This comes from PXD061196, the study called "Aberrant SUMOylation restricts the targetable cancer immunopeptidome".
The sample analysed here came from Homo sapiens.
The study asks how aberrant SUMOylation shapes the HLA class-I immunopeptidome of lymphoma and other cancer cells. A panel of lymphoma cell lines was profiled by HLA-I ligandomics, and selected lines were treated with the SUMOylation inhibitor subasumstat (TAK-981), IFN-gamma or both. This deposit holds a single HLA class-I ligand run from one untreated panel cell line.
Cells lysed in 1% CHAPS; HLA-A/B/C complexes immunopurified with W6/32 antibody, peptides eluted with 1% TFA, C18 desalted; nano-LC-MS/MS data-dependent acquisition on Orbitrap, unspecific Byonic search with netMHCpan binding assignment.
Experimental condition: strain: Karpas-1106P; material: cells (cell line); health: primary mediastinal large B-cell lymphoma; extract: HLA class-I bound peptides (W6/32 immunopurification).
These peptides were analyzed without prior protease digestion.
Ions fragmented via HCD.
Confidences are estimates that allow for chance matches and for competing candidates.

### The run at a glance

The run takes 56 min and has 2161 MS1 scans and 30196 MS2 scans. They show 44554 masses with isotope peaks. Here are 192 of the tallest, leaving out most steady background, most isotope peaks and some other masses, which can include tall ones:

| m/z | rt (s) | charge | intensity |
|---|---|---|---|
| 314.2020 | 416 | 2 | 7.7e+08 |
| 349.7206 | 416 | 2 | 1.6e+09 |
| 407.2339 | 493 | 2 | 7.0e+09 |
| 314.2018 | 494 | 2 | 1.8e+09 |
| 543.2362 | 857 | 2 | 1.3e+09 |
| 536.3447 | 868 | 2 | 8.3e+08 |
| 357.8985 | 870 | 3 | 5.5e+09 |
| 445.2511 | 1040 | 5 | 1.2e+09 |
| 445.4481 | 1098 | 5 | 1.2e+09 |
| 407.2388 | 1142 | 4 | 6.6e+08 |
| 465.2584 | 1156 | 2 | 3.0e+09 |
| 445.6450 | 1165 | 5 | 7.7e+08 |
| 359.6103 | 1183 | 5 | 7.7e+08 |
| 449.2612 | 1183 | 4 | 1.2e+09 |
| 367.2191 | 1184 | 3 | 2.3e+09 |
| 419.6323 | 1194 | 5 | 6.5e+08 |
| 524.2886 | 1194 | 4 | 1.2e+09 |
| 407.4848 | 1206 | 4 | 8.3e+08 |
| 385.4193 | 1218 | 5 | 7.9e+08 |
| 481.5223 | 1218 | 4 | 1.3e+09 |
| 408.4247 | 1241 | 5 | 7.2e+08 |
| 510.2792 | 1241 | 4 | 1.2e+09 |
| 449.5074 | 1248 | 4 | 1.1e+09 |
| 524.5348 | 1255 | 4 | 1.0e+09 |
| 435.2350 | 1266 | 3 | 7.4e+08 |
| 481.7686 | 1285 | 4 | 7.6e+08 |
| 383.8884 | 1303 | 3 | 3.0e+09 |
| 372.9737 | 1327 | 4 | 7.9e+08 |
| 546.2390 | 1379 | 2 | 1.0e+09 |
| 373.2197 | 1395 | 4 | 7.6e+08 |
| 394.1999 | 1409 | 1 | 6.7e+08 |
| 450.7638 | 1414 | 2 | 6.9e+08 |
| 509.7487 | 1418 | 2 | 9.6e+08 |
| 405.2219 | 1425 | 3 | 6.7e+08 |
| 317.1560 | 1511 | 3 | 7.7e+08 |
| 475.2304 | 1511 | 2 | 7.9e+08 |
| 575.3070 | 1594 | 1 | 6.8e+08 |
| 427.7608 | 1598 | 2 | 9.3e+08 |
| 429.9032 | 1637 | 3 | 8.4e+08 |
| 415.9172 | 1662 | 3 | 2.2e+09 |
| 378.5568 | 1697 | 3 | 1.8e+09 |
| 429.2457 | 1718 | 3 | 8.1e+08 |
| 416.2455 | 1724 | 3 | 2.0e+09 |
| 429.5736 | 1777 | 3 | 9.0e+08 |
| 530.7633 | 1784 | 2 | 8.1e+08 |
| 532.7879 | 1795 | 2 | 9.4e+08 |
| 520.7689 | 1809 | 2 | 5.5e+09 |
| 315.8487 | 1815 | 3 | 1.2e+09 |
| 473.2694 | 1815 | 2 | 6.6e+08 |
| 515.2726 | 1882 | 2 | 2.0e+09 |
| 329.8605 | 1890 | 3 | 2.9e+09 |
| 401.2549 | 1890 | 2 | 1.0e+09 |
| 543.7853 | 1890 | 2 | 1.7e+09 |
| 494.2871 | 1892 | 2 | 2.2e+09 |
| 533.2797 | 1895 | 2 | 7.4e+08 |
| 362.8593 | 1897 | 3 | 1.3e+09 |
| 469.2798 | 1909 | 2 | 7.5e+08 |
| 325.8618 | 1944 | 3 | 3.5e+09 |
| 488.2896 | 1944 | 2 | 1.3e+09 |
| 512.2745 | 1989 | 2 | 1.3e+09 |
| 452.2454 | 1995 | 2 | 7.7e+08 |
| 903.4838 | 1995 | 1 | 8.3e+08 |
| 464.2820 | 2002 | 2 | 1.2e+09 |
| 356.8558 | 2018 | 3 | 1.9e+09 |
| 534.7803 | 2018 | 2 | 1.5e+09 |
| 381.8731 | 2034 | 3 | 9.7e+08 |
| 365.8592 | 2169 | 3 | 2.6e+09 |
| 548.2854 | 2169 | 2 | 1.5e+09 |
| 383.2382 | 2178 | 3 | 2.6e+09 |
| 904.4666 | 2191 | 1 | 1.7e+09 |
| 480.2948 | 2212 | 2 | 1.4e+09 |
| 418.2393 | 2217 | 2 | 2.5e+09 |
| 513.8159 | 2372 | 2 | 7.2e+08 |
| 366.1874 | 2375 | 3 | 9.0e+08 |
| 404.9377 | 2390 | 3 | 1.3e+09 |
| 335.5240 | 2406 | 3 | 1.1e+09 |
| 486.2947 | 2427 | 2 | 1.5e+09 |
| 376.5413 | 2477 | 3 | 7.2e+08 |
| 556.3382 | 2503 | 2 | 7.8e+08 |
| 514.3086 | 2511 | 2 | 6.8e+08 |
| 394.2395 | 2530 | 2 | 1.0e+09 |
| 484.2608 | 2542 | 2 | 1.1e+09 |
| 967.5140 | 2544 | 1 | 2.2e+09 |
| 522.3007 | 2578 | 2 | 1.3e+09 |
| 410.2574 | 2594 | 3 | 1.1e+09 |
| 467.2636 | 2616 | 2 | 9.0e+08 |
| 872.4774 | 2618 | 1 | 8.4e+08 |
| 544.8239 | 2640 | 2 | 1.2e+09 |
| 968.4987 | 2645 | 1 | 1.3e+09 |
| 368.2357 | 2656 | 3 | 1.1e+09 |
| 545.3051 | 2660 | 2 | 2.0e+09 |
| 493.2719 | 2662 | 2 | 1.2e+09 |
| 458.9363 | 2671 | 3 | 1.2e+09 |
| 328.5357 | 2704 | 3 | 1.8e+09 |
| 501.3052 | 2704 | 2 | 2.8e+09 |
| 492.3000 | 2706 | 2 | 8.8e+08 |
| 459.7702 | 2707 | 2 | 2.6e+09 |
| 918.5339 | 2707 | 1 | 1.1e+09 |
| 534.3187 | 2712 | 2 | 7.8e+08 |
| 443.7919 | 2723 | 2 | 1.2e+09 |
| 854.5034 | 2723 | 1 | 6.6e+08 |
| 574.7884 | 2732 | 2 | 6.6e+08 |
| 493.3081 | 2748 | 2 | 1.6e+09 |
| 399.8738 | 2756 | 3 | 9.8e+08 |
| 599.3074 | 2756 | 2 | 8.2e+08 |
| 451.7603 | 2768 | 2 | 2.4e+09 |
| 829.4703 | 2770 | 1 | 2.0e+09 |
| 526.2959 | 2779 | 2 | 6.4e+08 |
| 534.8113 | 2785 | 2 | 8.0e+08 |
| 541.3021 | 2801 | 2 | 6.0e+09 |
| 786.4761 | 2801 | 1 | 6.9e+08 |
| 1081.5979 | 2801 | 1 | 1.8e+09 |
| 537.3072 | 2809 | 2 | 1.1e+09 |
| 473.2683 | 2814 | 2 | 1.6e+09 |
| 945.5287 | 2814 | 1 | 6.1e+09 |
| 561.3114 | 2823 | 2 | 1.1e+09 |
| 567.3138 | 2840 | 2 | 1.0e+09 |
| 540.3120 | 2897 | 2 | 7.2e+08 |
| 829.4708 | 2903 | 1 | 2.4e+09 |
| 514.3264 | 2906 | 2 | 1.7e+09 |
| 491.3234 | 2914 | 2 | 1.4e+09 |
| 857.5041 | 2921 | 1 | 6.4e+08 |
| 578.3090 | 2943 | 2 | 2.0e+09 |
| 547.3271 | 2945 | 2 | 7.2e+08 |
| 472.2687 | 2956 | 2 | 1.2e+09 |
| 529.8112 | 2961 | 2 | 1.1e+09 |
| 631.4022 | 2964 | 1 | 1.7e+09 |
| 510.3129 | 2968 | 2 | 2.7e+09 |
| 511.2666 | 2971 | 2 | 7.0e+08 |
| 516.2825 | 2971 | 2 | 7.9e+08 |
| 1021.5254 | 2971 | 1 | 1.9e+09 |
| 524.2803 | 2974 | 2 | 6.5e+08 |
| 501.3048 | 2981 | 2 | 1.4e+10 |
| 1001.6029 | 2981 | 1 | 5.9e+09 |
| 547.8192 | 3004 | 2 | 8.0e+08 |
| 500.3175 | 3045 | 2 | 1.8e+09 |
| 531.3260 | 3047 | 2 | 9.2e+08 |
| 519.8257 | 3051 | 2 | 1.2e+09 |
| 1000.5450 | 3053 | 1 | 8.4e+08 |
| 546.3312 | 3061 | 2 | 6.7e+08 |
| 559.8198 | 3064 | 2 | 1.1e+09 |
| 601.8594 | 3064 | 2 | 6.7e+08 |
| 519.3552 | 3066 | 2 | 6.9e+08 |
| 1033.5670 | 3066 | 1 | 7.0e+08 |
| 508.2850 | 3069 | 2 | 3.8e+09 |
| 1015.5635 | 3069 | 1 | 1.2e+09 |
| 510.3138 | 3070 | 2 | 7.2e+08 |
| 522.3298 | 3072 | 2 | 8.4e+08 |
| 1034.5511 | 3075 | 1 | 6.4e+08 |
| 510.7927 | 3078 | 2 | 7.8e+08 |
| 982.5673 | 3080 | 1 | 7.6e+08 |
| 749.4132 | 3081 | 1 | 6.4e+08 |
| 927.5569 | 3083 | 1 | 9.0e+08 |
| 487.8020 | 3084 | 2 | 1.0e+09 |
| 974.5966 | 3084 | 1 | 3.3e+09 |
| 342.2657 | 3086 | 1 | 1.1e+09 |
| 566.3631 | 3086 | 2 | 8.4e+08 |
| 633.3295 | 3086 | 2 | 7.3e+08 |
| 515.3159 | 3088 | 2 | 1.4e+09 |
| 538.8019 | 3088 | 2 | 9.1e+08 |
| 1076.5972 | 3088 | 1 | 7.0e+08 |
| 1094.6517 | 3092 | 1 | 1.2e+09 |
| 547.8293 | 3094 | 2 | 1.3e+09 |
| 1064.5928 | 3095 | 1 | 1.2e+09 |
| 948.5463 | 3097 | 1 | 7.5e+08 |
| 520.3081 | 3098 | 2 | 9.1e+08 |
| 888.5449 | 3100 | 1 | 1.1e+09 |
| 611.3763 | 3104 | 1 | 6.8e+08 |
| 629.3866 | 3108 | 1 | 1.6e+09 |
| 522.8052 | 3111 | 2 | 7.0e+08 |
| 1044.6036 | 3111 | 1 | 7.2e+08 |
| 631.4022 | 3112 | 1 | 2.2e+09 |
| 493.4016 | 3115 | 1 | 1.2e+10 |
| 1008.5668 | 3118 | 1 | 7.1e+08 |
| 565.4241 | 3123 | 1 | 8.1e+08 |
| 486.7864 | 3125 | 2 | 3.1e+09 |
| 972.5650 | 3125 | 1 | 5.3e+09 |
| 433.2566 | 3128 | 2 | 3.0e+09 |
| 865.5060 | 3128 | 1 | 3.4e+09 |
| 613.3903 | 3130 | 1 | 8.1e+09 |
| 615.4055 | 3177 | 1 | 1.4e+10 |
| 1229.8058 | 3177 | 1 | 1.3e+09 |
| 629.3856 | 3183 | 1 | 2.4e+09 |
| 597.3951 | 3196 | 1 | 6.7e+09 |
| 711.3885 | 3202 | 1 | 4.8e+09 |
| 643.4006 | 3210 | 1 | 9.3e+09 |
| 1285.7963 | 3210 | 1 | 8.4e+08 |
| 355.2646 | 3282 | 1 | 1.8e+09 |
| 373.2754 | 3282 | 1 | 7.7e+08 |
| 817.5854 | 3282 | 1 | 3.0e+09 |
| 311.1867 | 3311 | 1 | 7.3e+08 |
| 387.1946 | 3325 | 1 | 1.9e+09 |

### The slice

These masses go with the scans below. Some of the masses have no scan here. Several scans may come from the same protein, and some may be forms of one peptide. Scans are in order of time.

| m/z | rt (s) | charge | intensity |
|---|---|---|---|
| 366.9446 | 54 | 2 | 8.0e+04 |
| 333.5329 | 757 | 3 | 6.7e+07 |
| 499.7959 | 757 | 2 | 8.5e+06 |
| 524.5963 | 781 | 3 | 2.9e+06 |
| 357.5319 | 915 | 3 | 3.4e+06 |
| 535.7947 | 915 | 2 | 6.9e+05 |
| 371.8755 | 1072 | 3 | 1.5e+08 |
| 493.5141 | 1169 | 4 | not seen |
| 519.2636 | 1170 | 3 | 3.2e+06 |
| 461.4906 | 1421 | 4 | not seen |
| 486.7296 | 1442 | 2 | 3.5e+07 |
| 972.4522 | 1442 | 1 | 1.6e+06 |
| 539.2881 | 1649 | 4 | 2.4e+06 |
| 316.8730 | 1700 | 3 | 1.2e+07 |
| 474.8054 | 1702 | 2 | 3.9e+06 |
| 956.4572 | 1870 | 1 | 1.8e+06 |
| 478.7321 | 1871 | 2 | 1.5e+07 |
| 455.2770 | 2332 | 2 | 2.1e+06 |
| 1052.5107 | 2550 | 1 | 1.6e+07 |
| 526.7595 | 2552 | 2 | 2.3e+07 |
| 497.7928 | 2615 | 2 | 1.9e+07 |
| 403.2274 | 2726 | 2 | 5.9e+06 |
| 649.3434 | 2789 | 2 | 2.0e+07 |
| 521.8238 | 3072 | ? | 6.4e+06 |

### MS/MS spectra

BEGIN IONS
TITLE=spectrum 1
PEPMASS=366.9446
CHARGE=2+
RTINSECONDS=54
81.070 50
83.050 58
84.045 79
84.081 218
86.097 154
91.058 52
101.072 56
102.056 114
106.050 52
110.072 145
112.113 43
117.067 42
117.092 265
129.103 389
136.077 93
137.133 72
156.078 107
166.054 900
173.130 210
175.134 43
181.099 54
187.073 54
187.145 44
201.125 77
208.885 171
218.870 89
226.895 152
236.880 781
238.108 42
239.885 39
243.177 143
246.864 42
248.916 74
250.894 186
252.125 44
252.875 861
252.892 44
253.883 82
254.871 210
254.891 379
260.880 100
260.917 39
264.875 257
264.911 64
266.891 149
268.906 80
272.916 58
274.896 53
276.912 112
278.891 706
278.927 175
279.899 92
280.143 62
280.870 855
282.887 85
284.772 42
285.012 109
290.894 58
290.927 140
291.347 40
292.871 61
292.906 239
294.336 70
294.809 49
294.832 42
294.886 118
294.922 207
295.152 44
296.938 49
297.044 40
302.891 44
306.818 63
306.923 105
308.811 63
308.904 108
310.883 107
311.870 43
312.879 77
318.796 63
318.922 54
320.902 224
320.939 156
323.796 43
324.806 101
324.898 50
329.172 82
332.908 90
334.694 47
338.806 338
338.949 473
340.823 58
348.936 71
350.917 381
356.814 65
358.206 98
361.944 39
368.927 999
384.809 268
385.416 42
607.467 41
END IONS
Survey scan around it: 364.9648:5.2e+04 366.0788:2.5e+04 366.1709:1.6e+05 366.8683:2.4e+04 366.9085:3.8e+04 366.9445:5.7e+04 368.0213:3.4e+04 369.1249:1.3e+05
Likeliest peptide: not identified

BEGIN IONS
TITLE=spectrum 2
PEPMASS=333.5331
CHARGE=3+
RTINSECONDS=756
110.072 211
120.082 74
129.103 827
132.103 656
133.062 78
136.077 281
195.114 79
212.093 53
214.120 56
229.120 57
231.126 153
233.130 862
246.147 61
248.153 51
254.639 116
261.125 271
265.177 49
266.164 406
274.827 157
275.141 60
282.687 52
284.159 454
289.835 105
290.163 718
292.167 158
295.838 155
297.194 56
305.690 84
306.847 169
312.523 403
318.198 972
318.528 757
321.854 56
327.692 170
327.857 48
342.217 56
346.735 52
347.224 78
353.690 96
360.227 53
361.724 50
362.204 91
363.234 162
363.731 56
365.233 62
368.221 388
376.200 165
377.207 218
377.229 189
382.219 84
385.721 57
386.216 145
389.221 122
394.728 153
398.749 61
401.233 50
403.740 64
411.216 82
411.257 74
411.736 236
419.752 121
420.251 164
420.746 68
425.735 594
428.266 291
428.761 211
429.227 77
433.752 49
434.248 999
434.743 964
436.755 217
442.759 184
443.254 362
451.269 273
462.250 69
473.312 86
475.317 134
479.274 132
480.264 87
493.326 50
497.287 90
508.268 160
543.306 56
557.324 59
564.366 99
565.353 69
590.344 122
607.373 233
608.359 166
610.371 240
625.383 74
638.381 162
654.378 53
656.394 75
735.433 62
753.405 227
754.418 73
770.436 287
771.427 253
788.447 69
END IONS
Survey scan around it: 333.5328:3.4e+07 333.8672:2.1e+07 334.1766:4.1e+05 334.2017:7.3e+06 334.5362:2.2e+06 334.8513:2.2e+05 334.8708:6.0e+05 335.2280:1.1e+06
Likeliest peptide: PYKHKVNI
ID confidence: almost certain, 99%
Alternatives: none in contention
Identified fragments:
imm. H: 110.07
y1: 132.10
imm. Y: 136.08
b3 2+: 195.11
y2-NH3: 229.12
a2: 233.13
y2: 246.15
b4-H2O 2+: 254.64
b2: 261.13
y5 2+: 305.69
b5 2+: 327.69
parent-NH3 3+: 327.86
internal KVN: 342.22
internal HKV: 365.23
b6-H2O 2+: 368.22
b6 2+: 377.23
b3: 389.22
b7-NH3 2+: 425.74
internal YKH: 429.23
b7 2+: 434.25
y7-NH3 2+: 442.76
y7 2+: 451.27
y4: 473.31
internal HKVN: 479.27
internal KHKV: 493.33
b4-H2O: 508.27
internal YKHK: 557.32
y5: 610.37
b5: 654.38
b6-H2O: 735.43

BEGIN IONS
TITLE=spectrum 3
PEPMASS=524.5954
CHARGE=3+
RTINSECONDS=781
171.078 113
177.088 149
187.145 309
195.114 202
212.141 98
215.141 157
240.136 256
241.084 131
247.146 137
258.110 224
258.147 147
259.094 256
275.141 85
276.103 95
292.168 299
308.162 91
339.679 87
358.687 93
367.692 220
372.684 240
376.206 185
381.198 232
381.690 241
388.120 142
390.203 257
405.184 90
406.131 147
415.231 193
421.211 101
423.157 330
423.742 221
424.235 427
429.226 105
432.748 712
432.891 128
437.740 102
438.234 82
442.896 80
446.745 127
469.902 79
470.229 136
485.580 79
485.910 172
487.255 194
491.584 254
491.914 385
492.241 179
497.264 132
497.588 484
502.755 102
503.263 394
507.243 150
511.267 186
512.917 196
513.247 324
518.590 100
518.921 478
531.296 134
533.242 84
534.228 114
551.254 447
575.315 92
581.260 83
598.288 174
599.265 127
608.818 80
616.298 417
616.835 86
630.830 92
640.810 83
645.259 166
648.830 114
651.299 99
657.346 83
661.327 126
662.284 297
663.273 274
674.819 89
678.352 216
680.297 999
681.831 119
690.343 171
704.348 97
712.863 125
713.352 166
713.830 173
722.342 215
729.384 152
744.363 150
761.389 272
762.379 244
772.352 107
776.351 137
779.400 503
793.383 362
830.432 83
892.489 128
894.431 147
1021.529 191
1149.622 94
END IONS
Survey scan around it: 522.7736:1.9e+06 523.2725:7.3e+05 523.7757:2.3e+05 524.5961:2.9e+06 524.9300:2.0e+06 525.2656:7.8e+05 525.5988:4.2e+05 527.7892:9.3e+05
Likeliest peptide: KYKEETIEKM[+15.9949]QE
ID confidence: almost certain, 99%
Alternatives: none in contention
Identified fragments:
internal TI-CO: 187.15
internal TI: 215.14
internal KE-H2O: 240.14
y2-H2O: 258.11
internal KE: 258.15
y2-NH3: 259.09
b2-NH3: 275.14
internal M[+15.9949]Q: 276.10
b2: 292.17
b5 2+: 339.68
b6-H2O 2+: 381.20
b6-NH3 2+: 381.69
b6 2+: 390.20
internal EKM[+15.9949]: 405.18
y3-NH3: 406.13
internal YKE: 421.21
y3: 423.16
b7-H2O 2+: 437.74
b7-NH3 2+: 438.23
b7 2+: 446.75
y4-CH4SO: 487.26
b8-NH3 2+: 502.76
parent-CH4SO 3+: 503.26
b8 2+: 511.27
parent-H2O 3+: 518.59
parent-NH3 3+: 518.92
b4-H2O: 531.30
y4-H2O: 533.24
y4-NH3: 534.23
y4: 551.25
b9 2+: 575.32
y5-CH4SO: 616.30
y10 2+: 640.81
b10 2+: 648.83
b5-NH3: 661.33
y5-H2O: 662.28
y5-NH3: 663.27
b5: 678.35
y5: 680.30
y11-CH4SO 2+: 690.34
b11-NH3 2+: 704.35
b11 2+: 712.86
y11-NH3 2+: 713.83
y11 2+: 722.34
y6-CH4SO: 729.38
b6-H2O: 761.39
b6-NH3: 762.38
y6-NH3: 776.35
b6: 779.40
y6: 793.38
y7-CH4SO: 830.43
b7: 892.49
y7: 894.43
b8: 1021.53
b9: 1149.62

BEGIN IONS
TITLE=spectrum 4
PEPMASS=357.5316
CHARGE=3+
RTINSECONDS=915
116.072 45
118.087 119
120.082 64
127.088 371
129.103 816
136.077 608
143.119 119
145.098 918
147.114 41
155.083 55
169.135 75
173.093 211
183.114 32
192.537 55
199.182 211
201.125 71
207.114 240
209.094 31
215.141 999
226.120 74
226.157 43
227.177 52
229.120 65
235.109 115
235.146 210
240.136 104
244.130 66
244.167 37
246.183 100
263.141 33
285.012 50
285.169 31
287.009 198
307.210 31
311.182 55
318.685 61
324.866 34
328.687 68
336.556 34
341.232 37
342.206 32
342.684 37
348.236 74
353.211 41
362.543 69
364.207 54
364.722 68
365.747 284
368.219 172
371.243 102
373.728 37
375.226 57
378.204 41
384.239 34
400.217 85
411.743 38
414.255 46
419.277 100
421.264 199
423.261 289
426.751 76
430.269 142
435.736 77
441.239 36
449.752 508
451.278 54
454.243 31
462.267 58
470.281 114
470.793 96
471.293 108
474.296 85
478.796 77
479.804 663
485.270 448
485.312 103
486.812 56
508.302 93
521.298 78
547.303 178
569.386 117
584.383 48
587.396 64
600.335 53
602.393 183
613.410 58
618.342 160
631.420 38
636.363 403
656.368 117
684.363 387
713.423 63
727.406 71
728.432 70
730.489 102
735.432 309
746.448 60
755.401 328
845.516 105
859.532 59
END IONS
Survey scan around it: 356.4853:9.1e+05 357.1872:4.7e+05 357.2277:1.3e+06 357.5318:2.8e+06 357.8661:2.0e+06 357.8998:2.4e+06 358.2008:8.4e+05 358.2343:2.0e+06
Likeliest peptide: TAYVQRHPV
ID confidence: almost certain, 99%
Alternatives: none in contention
Identified fragments:
y1: 118.09
imm. Y: 136.08
a2: 145.10
b2-H2O: 155.08
b2: 173.09
y2: 215.14
y5 2+: 318.69
y6 2+: 368.22
internal VQR: 384.24
y7-NH3 2+: 441.24
y7 2+: 449.75
y8 2+: 485.27
y4: 508.30
internal VQRH: 521.30
internal YVQR: 547.30
y5: 636.36
y6: 735.43

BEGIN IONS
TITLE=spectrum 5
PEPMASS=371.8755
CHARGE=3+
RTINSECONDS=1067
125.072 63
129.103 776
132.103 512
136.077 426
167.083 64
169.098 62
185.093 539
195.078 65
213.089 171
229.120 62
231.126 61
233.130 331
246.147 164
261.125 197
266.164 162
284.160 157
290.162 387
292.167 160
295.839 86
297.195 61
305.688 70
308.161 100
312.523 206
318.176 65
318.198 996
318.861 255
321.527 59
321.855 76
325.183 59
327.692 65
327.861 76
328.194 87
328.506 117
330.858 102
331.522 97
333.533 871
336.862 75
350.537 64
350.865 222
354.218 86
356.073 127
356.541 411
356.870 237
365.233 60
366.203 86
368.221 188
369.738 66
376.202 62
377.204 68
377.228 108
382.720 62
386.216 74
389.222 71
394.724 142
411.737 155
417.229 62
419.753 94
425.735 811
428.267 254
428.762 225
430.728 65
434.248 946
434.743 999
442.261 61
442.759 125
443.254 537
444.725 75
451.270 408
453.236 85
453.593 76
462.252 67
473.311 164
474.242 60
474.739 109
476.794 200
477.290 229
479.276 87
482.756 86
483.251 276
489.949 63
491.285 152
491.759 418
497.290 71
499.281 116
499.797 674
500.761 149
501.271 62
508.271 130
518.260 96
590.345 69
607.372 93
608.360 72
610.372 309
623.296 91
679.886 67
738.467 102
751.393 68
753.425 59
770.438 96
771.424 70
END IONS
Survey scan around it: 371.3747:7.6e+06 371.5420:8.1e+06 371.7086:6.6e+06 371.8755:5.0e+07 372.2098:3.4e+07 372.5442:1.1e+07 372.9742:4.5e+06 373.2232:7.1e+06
Relative to scan 2, the neutral mass is about 115.03 Da heavier. Shared peaks include scan 2's y1, y2, y4, y5, y5 2+ and y7 2+. Shifted by that mass, divided by the ion's charge: scan 2's b6 2+ to 434.74 (b7 2+ here), b7 2+ to 491.76 (b8 2+ here).
Likeliest peptide: DPYKHKVNI
ID confidence: almost certain, 99%
Alternatives: none in contention
Identified fragments:
y1: 132.10
imm. Y: 136.08
a2: 185.09
b2-H2O: 195.08
b2: 213.09
y2-NH3: 229.12
y2: 246.15
y5 2+: 305.69
y8 3+: 333.53
internal HKV: 365.23
parent-NH3 3+: 366.20
y6 2+: 369.74
b6-H2O 2+: 376.20
internal PYK: 389.22
b7-H2O 2+: 425.74
b7 2+: 434.74
y7-NH3 2+: 442.76
y7 2+: 451.27
y4: 473.31
internal HKVN: 479.28
b8-H2O 2+: 482.76
b8-NH3 2+: 483.25
y8-NH3 2+: 491.29
b8 2+: 491.76
y8 2+: 499.80
y5: 610.37
b5-H2O: 623.30
y6: 738.47
b6-H2O: 751.39

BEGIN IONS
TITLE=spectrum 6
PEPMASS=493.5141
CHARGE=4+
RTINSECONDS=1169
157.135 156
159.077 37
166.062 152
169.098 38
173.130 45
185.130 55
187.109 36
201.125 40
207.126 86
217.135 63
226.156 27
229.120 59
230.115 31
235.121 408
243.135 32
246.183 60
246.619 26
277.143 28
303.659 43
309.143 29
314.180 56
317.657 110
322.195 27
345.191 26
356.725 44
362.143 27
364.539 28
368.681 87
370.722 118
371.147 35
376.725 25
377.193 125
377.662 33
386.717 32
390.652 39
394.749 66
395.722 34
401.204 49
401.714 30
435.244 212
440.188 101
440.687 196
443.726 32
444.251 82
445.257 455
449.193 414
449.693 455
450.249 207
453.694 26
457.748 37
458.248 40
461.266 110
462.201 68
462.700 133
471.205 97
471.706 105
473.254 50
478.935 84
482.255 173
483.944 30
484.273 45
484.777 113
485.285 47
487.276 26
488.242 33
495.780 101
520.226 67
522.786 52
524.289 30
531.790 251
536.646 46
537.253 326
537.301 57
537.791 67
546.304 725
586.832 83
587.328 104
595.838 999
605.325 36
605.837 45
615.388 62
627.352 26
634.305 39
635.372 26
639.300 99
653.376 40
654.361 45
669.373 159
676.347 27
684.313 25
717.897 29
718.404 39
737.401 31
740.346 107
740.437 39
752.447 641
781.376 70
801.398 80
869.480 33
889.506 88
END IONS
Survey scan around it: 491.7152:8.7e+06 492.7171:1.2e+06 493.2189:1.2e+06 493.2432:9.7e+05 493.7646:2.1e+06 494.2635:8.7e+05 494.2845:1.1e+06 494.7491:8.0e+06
Likeliest peptide: M[+15.9949]KFNPFVTSDRSKNRK
ID confidence: highly likely, 90%
Alternatives: none in contention
Identified fragments:
b5-NH3 2+: 309.14
b5 2+: 317.66
y9 3+: 364.54
y6 2+: 394.75
b4-CH4SO: 473.25
y12 3+: 478.94
y8 2+: 495.78
b4-NH3: 520.23
b4: 537.25
y9-H2O 2+: 537.30
y9-NH3 2+: 537.79
y9 2+: 546.30
y10-H2O 2+: 586.83
y10-NH3 2+: 587.33
y10 2+: 595.84
b5: 634.31
y11 2+: 669.37
y12 2+: 717.90
y12 2+ isotope: 718.40
b6: 781.38

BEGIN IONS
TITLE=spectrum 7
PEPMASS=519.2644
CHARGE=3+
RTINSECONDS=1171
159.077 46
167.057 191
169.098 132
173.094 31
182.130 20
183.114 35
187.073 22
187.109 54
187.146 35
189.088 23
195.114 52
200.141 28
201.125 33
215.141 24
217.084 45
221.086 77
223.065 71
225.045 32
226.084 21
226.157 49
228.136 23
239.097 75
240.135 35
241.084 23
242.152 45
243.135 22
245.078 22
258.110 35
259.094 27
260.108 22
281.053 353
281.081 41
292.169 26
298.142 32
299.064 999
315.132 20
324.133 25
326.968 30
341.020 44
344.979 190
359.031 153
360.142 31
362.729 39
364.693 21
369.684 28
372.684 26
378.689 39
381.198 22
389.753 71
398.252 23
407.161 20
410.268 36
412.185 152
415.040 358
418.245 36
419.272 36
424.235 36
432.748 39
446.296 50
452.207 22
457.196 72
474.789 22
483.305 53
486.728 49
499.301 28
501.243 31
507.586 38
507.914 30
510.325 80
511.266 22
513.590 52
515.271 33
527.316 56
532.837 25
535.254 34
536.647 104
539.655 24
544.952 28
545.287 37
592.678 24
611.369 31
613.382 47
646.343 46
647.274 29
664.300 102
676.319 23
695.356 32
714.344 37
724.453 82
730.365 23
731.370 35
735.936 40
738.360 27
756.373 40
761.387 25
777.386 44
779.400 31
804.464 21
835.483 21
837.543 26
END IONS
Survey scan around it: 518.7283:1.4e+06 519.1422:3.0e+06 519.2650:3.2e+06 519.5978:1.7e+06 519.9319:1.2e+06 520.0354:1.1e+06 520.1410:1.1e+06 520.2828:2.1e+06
Compared with scan 3, the neutral mass is about 15.99 Da lighter. The peaks in common include that scan's b2, b6 and b8 2+. Moved by the same mass, divided by the ion's charge: that scan's y3 to 407.16, y4 to 535.25, y5 to 664.30, y6 to 777.39, y11 2+ to 714.34.
Likeliest peptide: KYKEETIEKMQE
ID confidence: highly likely, 90%
Alternatives: none in contention
Identified fragments:
y2-H2O: 258.11
y2-NH3: 259.09
b2: 292.17
b6-H2O 2+: 381.20
y3: 407.16
b8 2+: 511.27
parent-NH3 3+: 513.59
y4: 535.25
y5-NH3: 647.27
y5: 664.30
y11 2+: 714.34
b6-H2O: 761.39
y6: 777.39
b6: 779.40

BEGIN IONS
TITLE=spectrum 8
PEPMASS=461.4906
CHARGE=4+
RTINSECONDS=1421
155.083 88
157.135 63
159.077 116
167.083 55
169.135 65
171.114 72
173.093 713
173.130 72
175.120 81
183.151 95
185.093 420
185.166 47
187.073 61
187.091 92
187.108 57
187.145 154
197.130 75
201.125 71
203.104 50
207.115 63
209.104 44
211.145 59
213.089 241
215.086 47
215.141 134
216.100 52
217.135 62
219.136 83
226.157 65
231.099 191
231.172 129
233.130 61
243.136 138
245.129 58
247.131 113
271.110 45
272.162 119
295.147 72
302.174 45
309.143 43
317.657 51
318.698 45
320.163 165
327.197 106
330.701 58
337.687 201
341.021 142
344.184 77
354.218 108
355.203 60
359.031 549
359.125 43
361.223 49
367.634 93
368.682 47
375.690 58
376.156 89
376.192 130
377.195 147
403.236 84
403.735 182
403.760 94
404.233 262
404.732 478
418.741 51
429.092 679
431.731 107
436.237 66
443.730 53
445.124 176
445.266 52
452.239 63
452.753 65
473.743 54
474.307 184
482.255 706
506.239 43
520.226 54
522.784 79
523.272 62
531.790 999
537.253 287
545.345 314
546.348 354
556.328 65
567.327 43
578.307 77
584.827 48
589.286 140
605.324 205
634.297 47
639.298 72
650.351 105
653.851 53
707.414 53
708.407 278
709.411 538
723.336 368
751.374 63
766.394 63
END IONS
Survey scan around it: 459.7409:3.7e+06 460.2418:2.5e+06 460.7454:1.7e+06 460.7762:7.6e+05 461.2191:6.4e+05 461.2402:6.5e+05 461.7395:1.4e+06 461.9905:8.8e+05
Compared with scan 6, the neutral mass is about 128.09 Da lighter. Recurring here: scan 6's b4 and b5 2+. Moved by the same mass, divided by the ion's charge: scan 6's y6 2+ to 330.70 (y5 2+ here), y8 2+ to 431.73 (y7 2+ here), y9 2+ to 482.26 (y8 2+ here), y10 2+ to 531.79 (y9 2+ here), y11 2+ to 605.32 (y10 2+ here).
Likeliest peptide: M[+15.9949]KFNPFVTSDRSKNR
ID confidence: almost certain, 99%
Alternatives: none in contention
Identified fragments:
y1: 175.12
b3-H2O 2+: 203.10
b5-NH3 2+: 309.14
b5 2+: 317.66
y5 2+: 330.70
y7 2+: 431.73
y11 3+: 436.24
y8-NH3 2+: 473.74
y8 2+: 482.26
internal FNPF: 506.24
b4-NH3: 520.23
y9-H2O 2+: 522.78
y13 3+: 523.27
y9 2+: 531.79
b4: 537.25
y10 2+: 605.32
y11 2+: 653.85

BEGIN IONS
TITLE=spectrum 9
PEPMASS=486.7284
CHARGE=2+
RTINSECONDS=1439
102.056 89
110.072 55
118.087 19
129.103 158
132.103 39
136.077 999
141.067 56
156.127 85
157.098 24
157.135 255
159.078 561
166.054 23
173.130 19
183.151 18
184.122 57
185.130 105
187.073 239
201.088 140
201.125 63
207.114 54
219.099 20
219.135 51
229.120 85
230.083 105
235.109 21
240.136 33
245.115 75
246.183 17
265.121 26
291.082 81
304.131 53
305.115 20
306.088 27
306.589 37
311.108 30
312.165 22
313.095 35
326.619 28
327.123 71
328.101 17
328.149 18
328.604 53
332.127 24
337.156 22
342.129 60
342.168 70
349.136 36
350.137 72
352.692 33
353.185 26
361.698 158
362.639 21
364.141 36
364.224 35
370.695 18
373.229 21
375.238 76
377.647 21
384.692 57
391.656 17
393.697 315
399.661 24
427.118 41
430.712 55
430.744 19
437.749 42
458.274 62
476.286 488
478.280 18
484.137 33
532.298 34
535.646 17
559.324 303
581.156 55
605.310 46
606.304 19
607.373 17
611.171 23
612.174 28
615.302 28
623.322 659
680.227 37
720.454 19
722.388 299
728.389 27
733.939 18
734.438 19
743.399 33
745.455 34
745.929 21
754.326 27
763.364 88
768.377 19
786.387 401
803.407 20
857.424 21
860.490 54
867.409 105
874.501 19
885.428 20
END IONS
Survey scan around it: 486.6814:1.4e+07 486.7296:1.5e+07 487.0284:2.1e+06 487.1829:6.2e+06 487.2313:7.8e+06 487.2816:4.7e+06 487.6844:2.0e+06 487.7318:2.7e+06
Likeliest peptide: DAYM[+15.9949]TRSL
ID confidence: almost certain, 99%
Alternatives: none in contention
Identified fragments:
y1: 132.10
imm. Y: 136.08
a2: 159.08
b2: 187.07
y2-H2O: 201.13
internal AY-CO: 207.11
y2: 219.14
internal AY: 235.11
internal YM[+15.9949]: 311.11
y5 2+: 312.17
b3-H2O: 332.13
b3: 350.14
y6-CH4SO 2+: 361.70
y3: 375.24
y6-H2O 2+: 384.69
y6 2+: 393.70
y4-H2O: 458.27
y4: 476.29
y5-CH4SO: 559.32
y5-H2O: 605.31
y5: 623.32
y6-CH4SO: 722.39
b6: 754.33
y6-H2O: 768.38
y6: 786.39
y7: 857.42

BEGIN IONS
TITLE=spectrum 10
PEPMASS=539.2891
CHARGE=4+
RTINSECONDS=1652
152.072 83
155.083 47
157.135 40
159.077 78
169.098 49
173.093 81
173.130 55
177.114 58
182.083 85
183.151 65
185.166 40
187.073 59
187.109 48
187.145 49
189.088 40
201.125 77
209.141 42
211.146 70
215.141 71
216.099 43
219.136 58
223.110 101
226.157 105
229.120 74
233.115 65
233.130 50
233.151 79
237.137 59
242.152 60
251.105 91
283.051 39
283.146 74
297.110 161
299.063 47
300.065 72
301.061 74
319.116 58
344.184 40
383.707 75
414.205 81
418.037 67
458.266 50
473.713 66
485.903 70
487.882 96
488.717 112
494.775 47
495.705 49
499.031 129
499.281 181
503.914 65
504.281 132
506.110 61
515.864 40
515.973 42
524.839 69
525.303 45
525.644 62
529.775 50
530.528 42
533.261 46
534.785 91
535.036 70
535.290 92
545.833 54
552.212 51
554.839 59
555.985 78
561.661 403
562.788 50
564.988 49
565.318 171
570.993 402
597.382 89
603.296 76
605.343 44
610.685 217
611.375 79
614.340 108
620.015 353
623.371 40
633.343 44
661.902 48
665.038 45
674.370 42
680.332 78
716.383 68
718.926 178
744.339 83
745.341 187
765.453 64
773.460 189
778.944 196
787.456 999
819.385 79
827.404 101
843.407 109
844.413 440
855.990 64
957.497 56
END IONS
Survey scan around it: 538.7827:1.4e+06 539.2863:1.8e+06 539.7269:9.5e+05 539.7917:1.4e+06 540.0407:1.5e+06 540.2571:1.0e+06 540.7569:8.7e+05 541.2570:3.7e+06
Likeliest peptide: VEVKRPRGVSLTNHHFYD
ID confidence: highly likely, 95%
Alternatives: none in contention
Identified fragments:
a2: 201.13
b2: 229.12
y2: 297.11
b14 3+: 525.30
parent-H2O 4+: 534.79
parent-NH3 4+: 535.04
parent-NH3 4+ isotope: 535.29
b10-H2O 2+: 545.83
b10 2+: 554.84
b15 3+: 570.99
b11 2+: 611.38
b16 3+: 620.02
b12 2+: 661.90
b17 3+: 674.37
b13 2+: 718.93
b14-NH3 2+: 778.94
b14 2+: 787.46
b15 2+: 855.99

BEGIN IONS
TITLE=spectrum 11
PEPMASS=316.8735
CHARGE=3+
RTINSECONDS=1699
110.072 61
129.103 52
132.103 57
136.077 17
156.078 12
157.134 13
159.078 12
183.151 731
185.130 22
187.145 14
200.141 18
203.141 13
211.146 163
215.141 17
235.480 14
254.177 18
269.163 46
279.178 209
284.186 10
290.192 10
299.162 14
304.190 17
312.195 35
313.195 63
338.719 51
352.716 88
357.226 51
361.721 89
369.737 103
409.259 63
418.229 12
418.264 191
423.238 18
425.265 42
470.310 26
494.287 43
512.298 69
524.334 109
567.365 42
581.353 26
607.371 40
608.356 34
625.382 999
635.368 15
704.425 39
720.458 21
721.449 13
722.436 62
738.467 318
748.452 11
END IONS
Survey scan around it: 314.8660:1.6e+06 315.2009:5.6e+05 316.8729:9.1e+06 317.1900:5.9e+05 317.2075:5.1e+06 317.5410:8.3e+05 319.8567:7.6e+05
Likeliest peptide: IPITVRHI
ID confidence: highly likely, 95%
Alternatives: none in contention
Identified fragments:
imm. H: 110.07
y1: 132.10
a2: 183.15
internal IT-CO: 187.15
b2: 211.15
internal IT: 215.14
y2: 269.16
y7 3+: 279.18
y5-H2O 2+: 304.19
internal PIT: 312.20
y5 2+: 313.20
internal TVR: 357.23
y6 2+: 369.74
b7 2+: 409.26
y7 2+: 418.26
y3: 425.27
internal ITVR: 470.31
internal TVRH: 494.29
y4: 524.33
internal PITVR: 567.37
y5-H2O: 607.37
y5-NH3: 608.36
y5: 625.38
internal PITVRH: 704.43
y6-H2O: 720.46
y6: 738.47

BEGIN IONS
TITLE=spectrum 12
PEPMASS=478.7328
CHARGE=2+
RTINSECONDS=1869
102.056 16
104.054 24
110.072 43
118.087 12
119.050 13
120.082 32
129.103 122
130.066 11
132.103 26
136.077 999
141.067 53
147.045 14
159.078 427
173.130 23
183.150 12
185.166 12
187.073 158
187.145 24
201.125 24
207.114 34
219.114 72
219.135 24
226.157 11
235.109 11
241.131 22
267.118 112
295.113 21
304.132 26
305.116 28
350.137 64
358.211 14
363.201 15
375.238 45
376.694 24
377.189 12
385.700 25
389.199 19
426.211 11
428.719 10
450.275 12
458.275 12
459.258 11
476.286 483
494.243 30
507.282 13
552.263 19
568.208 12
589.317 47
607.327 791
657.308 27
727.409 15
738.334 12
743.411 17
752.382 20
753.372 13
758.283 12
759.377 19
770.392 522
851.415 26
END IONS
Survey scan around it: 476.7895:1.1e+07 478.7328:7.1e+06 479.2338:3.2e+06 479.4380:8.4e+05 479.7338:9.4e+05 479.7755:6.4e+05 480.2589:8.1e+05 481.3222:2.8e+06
Compared with scan 9, this peptide measures about 15.99 Da lighter. Recurring here: that scan's b2, b3, y1, y2, y3 and y4. Shifted by that mass, divided by the ion's charge: that scan's b6 to 738.33, y5 to 607.33, y6 to 770.39, y6 2+ to 385.70.
Likeliest peptide: DAYMTRSL
ID confidence: almost certain, 99%
Alternatives: none in contention
Identified fragments:
imm. M: 104.05
y1: 132.10
imm. Y: 136.08
a2: 159.08
b2: 187.07
y2-H2O: 201.13
internal AY-CO: 207.11
y2: 219.14
internal AY: 235.11
internal YM-CO: 267.12
internal YM: 295.11
b3: 350.14
y3-NH3: 358.21
y3: 375.24
y6-H2O 2+: 376.69
y6-NH3 2+: 377.19
y6 2+: 385.70
internal MTR: 389.20
y4-H2O: 458.28
y4-NH3: 459.26
y4: 476.29
internal YMTR: 552.26
y5-H2O: 589.32
y5: 607.33
b6: 738.33
y6-H2O: 752.38
y6-NH3: 753.37
y6: 770.39

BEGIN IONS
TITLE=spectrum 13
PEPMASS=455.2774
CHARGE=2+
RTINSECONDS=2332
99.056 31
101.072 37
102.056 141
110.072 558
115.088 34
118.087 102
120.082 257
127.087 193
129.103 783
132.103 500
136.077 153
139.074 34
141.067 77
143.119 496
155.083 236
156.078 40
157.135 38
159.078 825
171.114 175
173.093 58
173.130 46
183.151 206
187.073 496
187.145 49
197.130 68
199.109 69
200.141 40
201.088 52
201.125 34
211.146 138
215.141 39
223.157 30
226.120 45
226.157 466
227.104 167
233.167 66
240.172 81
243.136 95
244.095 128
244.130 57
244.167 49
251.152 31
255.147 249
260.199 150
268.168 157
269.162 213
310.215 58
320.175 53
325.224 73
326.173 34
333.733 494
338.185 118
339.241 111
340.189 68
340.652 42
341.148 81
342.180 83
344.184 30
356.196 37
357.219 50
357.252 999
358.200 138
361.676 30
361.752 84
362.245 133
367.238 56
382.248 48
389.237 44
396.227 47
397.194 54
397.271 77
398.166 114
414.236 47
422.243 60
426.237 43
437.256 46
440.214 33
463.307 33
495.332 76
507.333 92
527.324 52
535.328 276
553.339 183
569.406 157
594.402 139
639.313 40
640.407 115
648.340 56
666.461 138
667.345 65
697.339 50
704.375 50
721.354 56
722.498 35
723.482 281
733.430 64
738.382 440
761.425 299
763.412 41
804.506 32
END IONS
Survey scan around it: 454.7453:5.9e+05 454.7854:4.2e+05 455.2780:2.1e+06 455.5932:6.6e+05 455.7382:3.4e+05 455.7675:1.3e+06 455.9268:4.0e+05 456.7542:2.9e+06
Likeliest peptide: DAGPIVPKI
ID confidence: almost certain, 99%
Alternatives: none in contention
Identified fragments:
y1: 132.10
a2: 159.08
b2: 187.07
internal AGP: 226.12
b3: 244.10
y2: 260.20
internal GPI: 268.17
internal PIV: 310.22
internal VPK: 325.22
y6 2+: 333.73
y3-H2O: 339.24
b4: 341.15
y3: 357.25
y7 2+: 362.25
internal GPIV: 367.24
y5: 569.41
y6: 666.46
y7: 723.48
b8-NH3: 761.43

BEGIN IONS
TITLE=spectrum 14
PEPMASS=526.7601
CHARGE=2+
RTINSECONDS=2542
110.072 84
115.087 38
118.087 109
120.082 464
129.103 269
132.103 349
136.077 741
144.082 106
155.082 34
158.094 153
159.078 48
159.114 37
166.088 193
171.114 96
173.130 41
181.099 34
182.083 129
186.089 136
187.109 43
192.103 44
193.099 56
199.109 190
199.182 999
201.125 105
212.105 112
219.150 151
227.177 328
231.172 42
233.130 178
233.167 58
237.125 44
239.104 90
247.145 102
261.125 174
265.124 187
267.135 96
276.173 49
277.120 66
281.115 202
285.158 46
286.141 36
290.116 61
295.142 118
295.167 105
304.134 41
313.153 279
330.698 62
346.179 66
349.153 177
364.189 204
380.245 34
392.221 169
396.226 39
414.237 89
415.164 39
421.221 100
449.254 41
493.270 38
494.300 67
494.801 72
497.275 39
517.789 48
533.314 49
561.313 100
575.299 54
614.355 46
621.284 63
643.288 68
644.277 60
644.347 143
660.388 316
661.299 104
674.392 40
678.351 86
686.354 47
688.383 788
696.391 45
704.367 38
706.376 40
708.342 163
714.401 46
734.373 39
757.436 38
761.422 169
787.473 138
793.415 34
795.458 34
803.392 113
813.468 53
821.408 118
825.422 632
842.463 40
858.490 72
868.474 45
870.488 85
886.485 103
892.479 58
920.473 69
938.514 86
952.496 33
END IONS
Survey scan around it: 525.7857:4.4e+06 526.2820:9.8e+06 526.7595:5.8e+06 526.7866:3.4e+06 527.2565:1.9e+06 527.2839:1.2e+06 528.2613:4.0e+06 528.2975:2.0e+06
Likeliest peptide: NAYPNTPYI
ID confidence: almost certain, 99%
Alternatives: none in contention
Identified fragments:
y1: 132.10
imm. Y: 136.08
a2: 158.09
b2: 186.09
y2: 295.17
b3: 349.15
y3: 392.22
y4: 493.27
b6-H2O: 643.29
b6-NH3: 644.28
b6: 661.30
y6-H2O: 686.35
y6: 704.37

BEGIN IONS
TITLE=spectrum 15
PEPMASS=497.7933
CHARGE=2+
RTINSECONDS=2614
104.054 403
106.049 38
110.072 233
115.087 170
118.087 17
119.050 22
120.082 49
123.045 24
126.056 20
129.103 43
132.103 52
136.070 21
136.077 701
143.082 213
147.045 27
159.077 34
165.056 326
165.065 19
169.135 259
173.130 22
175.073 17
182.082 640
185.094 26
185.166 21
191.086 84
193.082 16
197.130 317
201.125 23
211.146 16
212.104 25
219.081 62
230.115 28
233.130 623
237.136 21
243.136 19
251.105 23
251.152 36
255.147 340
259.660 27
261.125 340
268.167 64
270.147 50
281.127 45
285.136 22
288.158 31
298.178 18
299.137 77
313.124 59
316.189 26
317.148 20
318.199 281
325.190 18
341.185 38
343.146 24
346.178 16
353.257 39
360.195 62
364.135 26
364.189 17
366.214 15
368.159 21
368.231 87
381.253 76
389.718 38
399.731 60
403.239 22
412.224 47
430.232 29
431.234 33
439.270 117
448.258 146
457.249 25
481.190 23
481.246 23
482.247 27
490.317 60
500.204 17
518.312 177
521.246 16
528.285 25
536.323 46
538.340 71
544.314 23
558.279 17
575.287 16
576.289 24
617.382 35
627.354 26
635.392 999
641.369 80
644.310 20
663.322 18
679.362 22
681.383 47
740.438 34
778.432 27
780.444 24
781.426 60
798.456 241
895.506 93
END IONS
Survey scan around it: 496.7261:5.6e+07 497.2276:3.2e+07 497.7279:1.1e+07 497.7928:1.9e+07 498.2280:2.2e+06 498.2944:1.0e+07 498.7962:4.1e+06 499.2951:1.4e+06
Likeliest peptide: VPYPVALHV
ID confidence: almost certain, 99%
Alternatives: none in contention
Identified fragments:
imm. H: 110.07
y1: 118.09
imm. Y: 136.08
a2: 169.14
b2: 197.13
internal PY-CO: 233.13
y2-H2O: 237.14
internal LH: 251.15
y2: 255.15
internal PY: 261.13
internal PVA: 268.17
y6 2+: 318.20
b3: 360.20
y3: 368.23
internal PVAL: 381.25
y7 2+: 399.73
internal YPVA: 431.23
y4: 439.27
y8 2+: 448.26
b4: 457.25
internal PVALH: 518.31
internal PYPVA: 528.29
y5: 538.34
b6: 627.35
y6: 635.39
internal PYPVAL: 641.37
b7: 740.44
y7: 798.46
y8: 895.51

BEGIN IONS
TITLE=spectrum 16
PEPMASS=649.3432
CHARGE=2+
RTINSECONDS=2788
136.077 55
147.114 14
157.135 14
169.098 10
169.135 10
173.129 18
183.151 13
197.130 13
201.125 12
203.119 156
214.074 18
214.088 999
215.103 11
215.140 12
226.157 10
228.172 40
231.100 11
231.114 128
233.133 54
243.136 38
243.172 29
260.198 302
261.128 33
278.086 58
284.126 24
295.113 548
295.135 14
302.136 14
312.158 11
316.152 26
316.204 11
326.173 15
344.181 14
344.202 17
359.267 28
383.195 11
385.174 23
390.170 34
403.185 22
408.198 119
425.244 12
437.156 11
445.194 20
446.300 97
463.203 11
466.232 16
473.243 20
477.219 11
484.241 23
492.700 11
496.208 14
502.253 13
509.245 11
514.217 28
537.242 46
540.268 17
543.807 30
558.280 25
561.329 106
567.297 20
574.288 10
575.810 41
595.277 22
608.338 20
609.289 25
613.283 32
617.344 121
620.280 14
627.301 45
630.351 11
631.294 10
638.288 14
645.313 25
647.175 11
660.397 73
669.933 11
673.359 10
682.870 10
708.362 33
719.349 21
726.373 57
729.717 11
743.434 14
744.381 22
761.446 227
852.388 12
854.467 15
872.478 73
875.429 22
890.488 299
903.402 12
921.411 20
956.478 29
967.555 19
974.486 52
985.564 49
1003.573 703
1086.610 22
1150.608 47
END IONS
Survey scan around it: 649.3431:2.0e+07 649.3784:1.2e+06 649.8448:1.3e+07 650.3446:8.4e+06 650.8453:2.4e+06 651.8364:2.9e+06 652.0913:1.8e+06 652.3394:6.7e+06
Likeliest peptide: FM[+15.9949]LETVDSVKL
ID confidence: almost certain, 99%
Alternatives: none in contention
Identified fragments:
internal TV-CO: 173.13
internal TV: 201.13
internal VD: 215.10
internal LE-CO: 215.14
internal VK: 228.17
internal ET: 231.10
b2-CH4SO: 231.11
internal M[+15.9949]L-CO: 233.13
internal LE: 243.14
y2-NH3: 243.17
y2: 260.20
internal M[+15.9949]L: 261.13
internal VDS-H2O: 284.13
b2: 295.11
internal VDS: 302.14
internal TVD: 316.15
b3-CH4SO: 344.20
y3: 359.27
internal M[+15.9949]LE: 390.17
internal TVDS: 403.19
b3: 408.20
internal ETVD: 445.19
y4: 446.30
b4-CH4SO: 473.24
a4: 509.25
b4: 537.24
y10-CH4SO 2+: 543.81
y5: 561.33
y10-NH3 2+: 567.30
b5-CH4SO: 574.29
y10 2+: 575.81
parent-CH4SO 2+: 617.34
b5-H2O: 620.28
b5: 638.29
y6: 660.40
b6-CH4SO: 673.36
b6-H2O: 719.35
y7-H2O: 743.43
y7: 761.45
b7: 852.39
y8-H2O: 872.48
y8: 890.49
b8-H2O: 921.41
b9-CH4SO: 974.49
y9-H2O: 985.56
y9: 1003.57
y10-CH4SO: 1086.61
y10: 1150.61

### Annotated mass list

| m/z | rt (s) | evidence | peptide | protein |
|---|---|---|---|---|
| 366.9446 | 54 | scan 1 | unlabelled | - |
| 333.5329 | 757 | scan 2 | PYKHKVNI | MTOR |
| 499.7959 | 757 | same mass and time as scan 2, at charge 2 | PYKHKVNI | MTOR |
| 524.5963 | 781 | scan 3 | KYKEETIEKM[+15.9949]QE | RPL26 |
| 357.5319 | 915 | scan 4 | TAYVQRHPV | MCM2 |
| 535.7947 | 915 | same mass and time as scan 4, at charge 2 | TAYVQRHPV | MCM2 |
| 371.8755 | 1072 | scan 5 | DPYKHKVNI | MTOR |
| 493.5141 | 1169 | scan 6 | M[+15.9949]KFNPFVTSDRSKNRK | RPL26 (or a close relative) |
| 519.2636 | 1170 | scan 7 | KYKEETIEKMQE | RPL26 |
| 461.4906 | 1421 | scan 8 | M[+15.9949]KFNPFVTSDRSKNR | RPL26 (or a close relative) |
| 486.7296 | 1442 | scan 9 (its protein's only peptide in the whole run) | DAYM[+15.9949]TRSL | WDR47 (rests on one peptide) |
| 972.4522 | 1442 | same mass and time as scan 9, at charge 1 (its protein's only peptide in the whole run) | DAYM[+15.9949]TRSL | WDR47 (rests on one peptide) |
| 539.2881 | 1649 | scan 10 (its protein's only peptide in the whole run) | VEVKRPRGVSLTNHHFYD | PRKCSH (rests on one peptide) |
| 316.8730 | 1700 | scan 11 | IPITVRHI | MCM2 |
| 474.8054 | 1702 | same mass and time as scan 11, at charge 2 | IPITVRHI | MCM2 |
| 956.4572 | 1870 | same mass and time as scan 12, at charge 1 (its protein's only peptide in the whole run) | DAYMTRSL | WDR47 (rests on one peptide) |
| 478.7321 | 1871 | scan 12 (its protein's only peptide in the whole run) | DAYMTRSL | WDR47 (rests on one peptide) |
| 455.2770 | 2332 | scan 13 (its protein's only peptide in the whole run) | DAGPIVPKI | AUTS2 (rests on one peptide) |
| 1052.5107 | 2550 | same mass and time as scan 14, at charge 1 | NAYPNTPYI | SEC31A |
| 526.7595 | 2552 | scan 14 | NAYPNTPYI | SEC31A |
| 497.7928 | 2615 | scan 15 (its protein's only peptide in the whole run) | VPYPVALHV | MYB (rests on one peptide) |
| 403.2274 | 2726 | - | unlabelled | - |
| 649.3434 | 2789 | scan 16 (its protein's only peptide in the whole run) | FM[+15.9949]LETVDSVKL | PLPBP (rests on one peptide) |
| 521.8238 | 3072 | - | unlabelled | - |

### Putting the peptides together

- Scans 2 and 5: 2 peptides of Serine/threonine-protein kinase mTOR (MTOR, P42345). These scans cover residues 895-903 of its 2549 residues.
- Scans 3, 6, 7 and 8: 3 peptides of Large ribosomal subunit protein uL24 (RPL26, P61254). These scans cover residues 1-16 and 134-145 of its 145 residues. 2 of the peptides could also come from a close relative.
- Scans 4 and 11: 2 peptides of DNA replication licensing factor MCM2 (MCM2, P49736). These scans cover residues 557-565 and 760-767 of its 904 residues.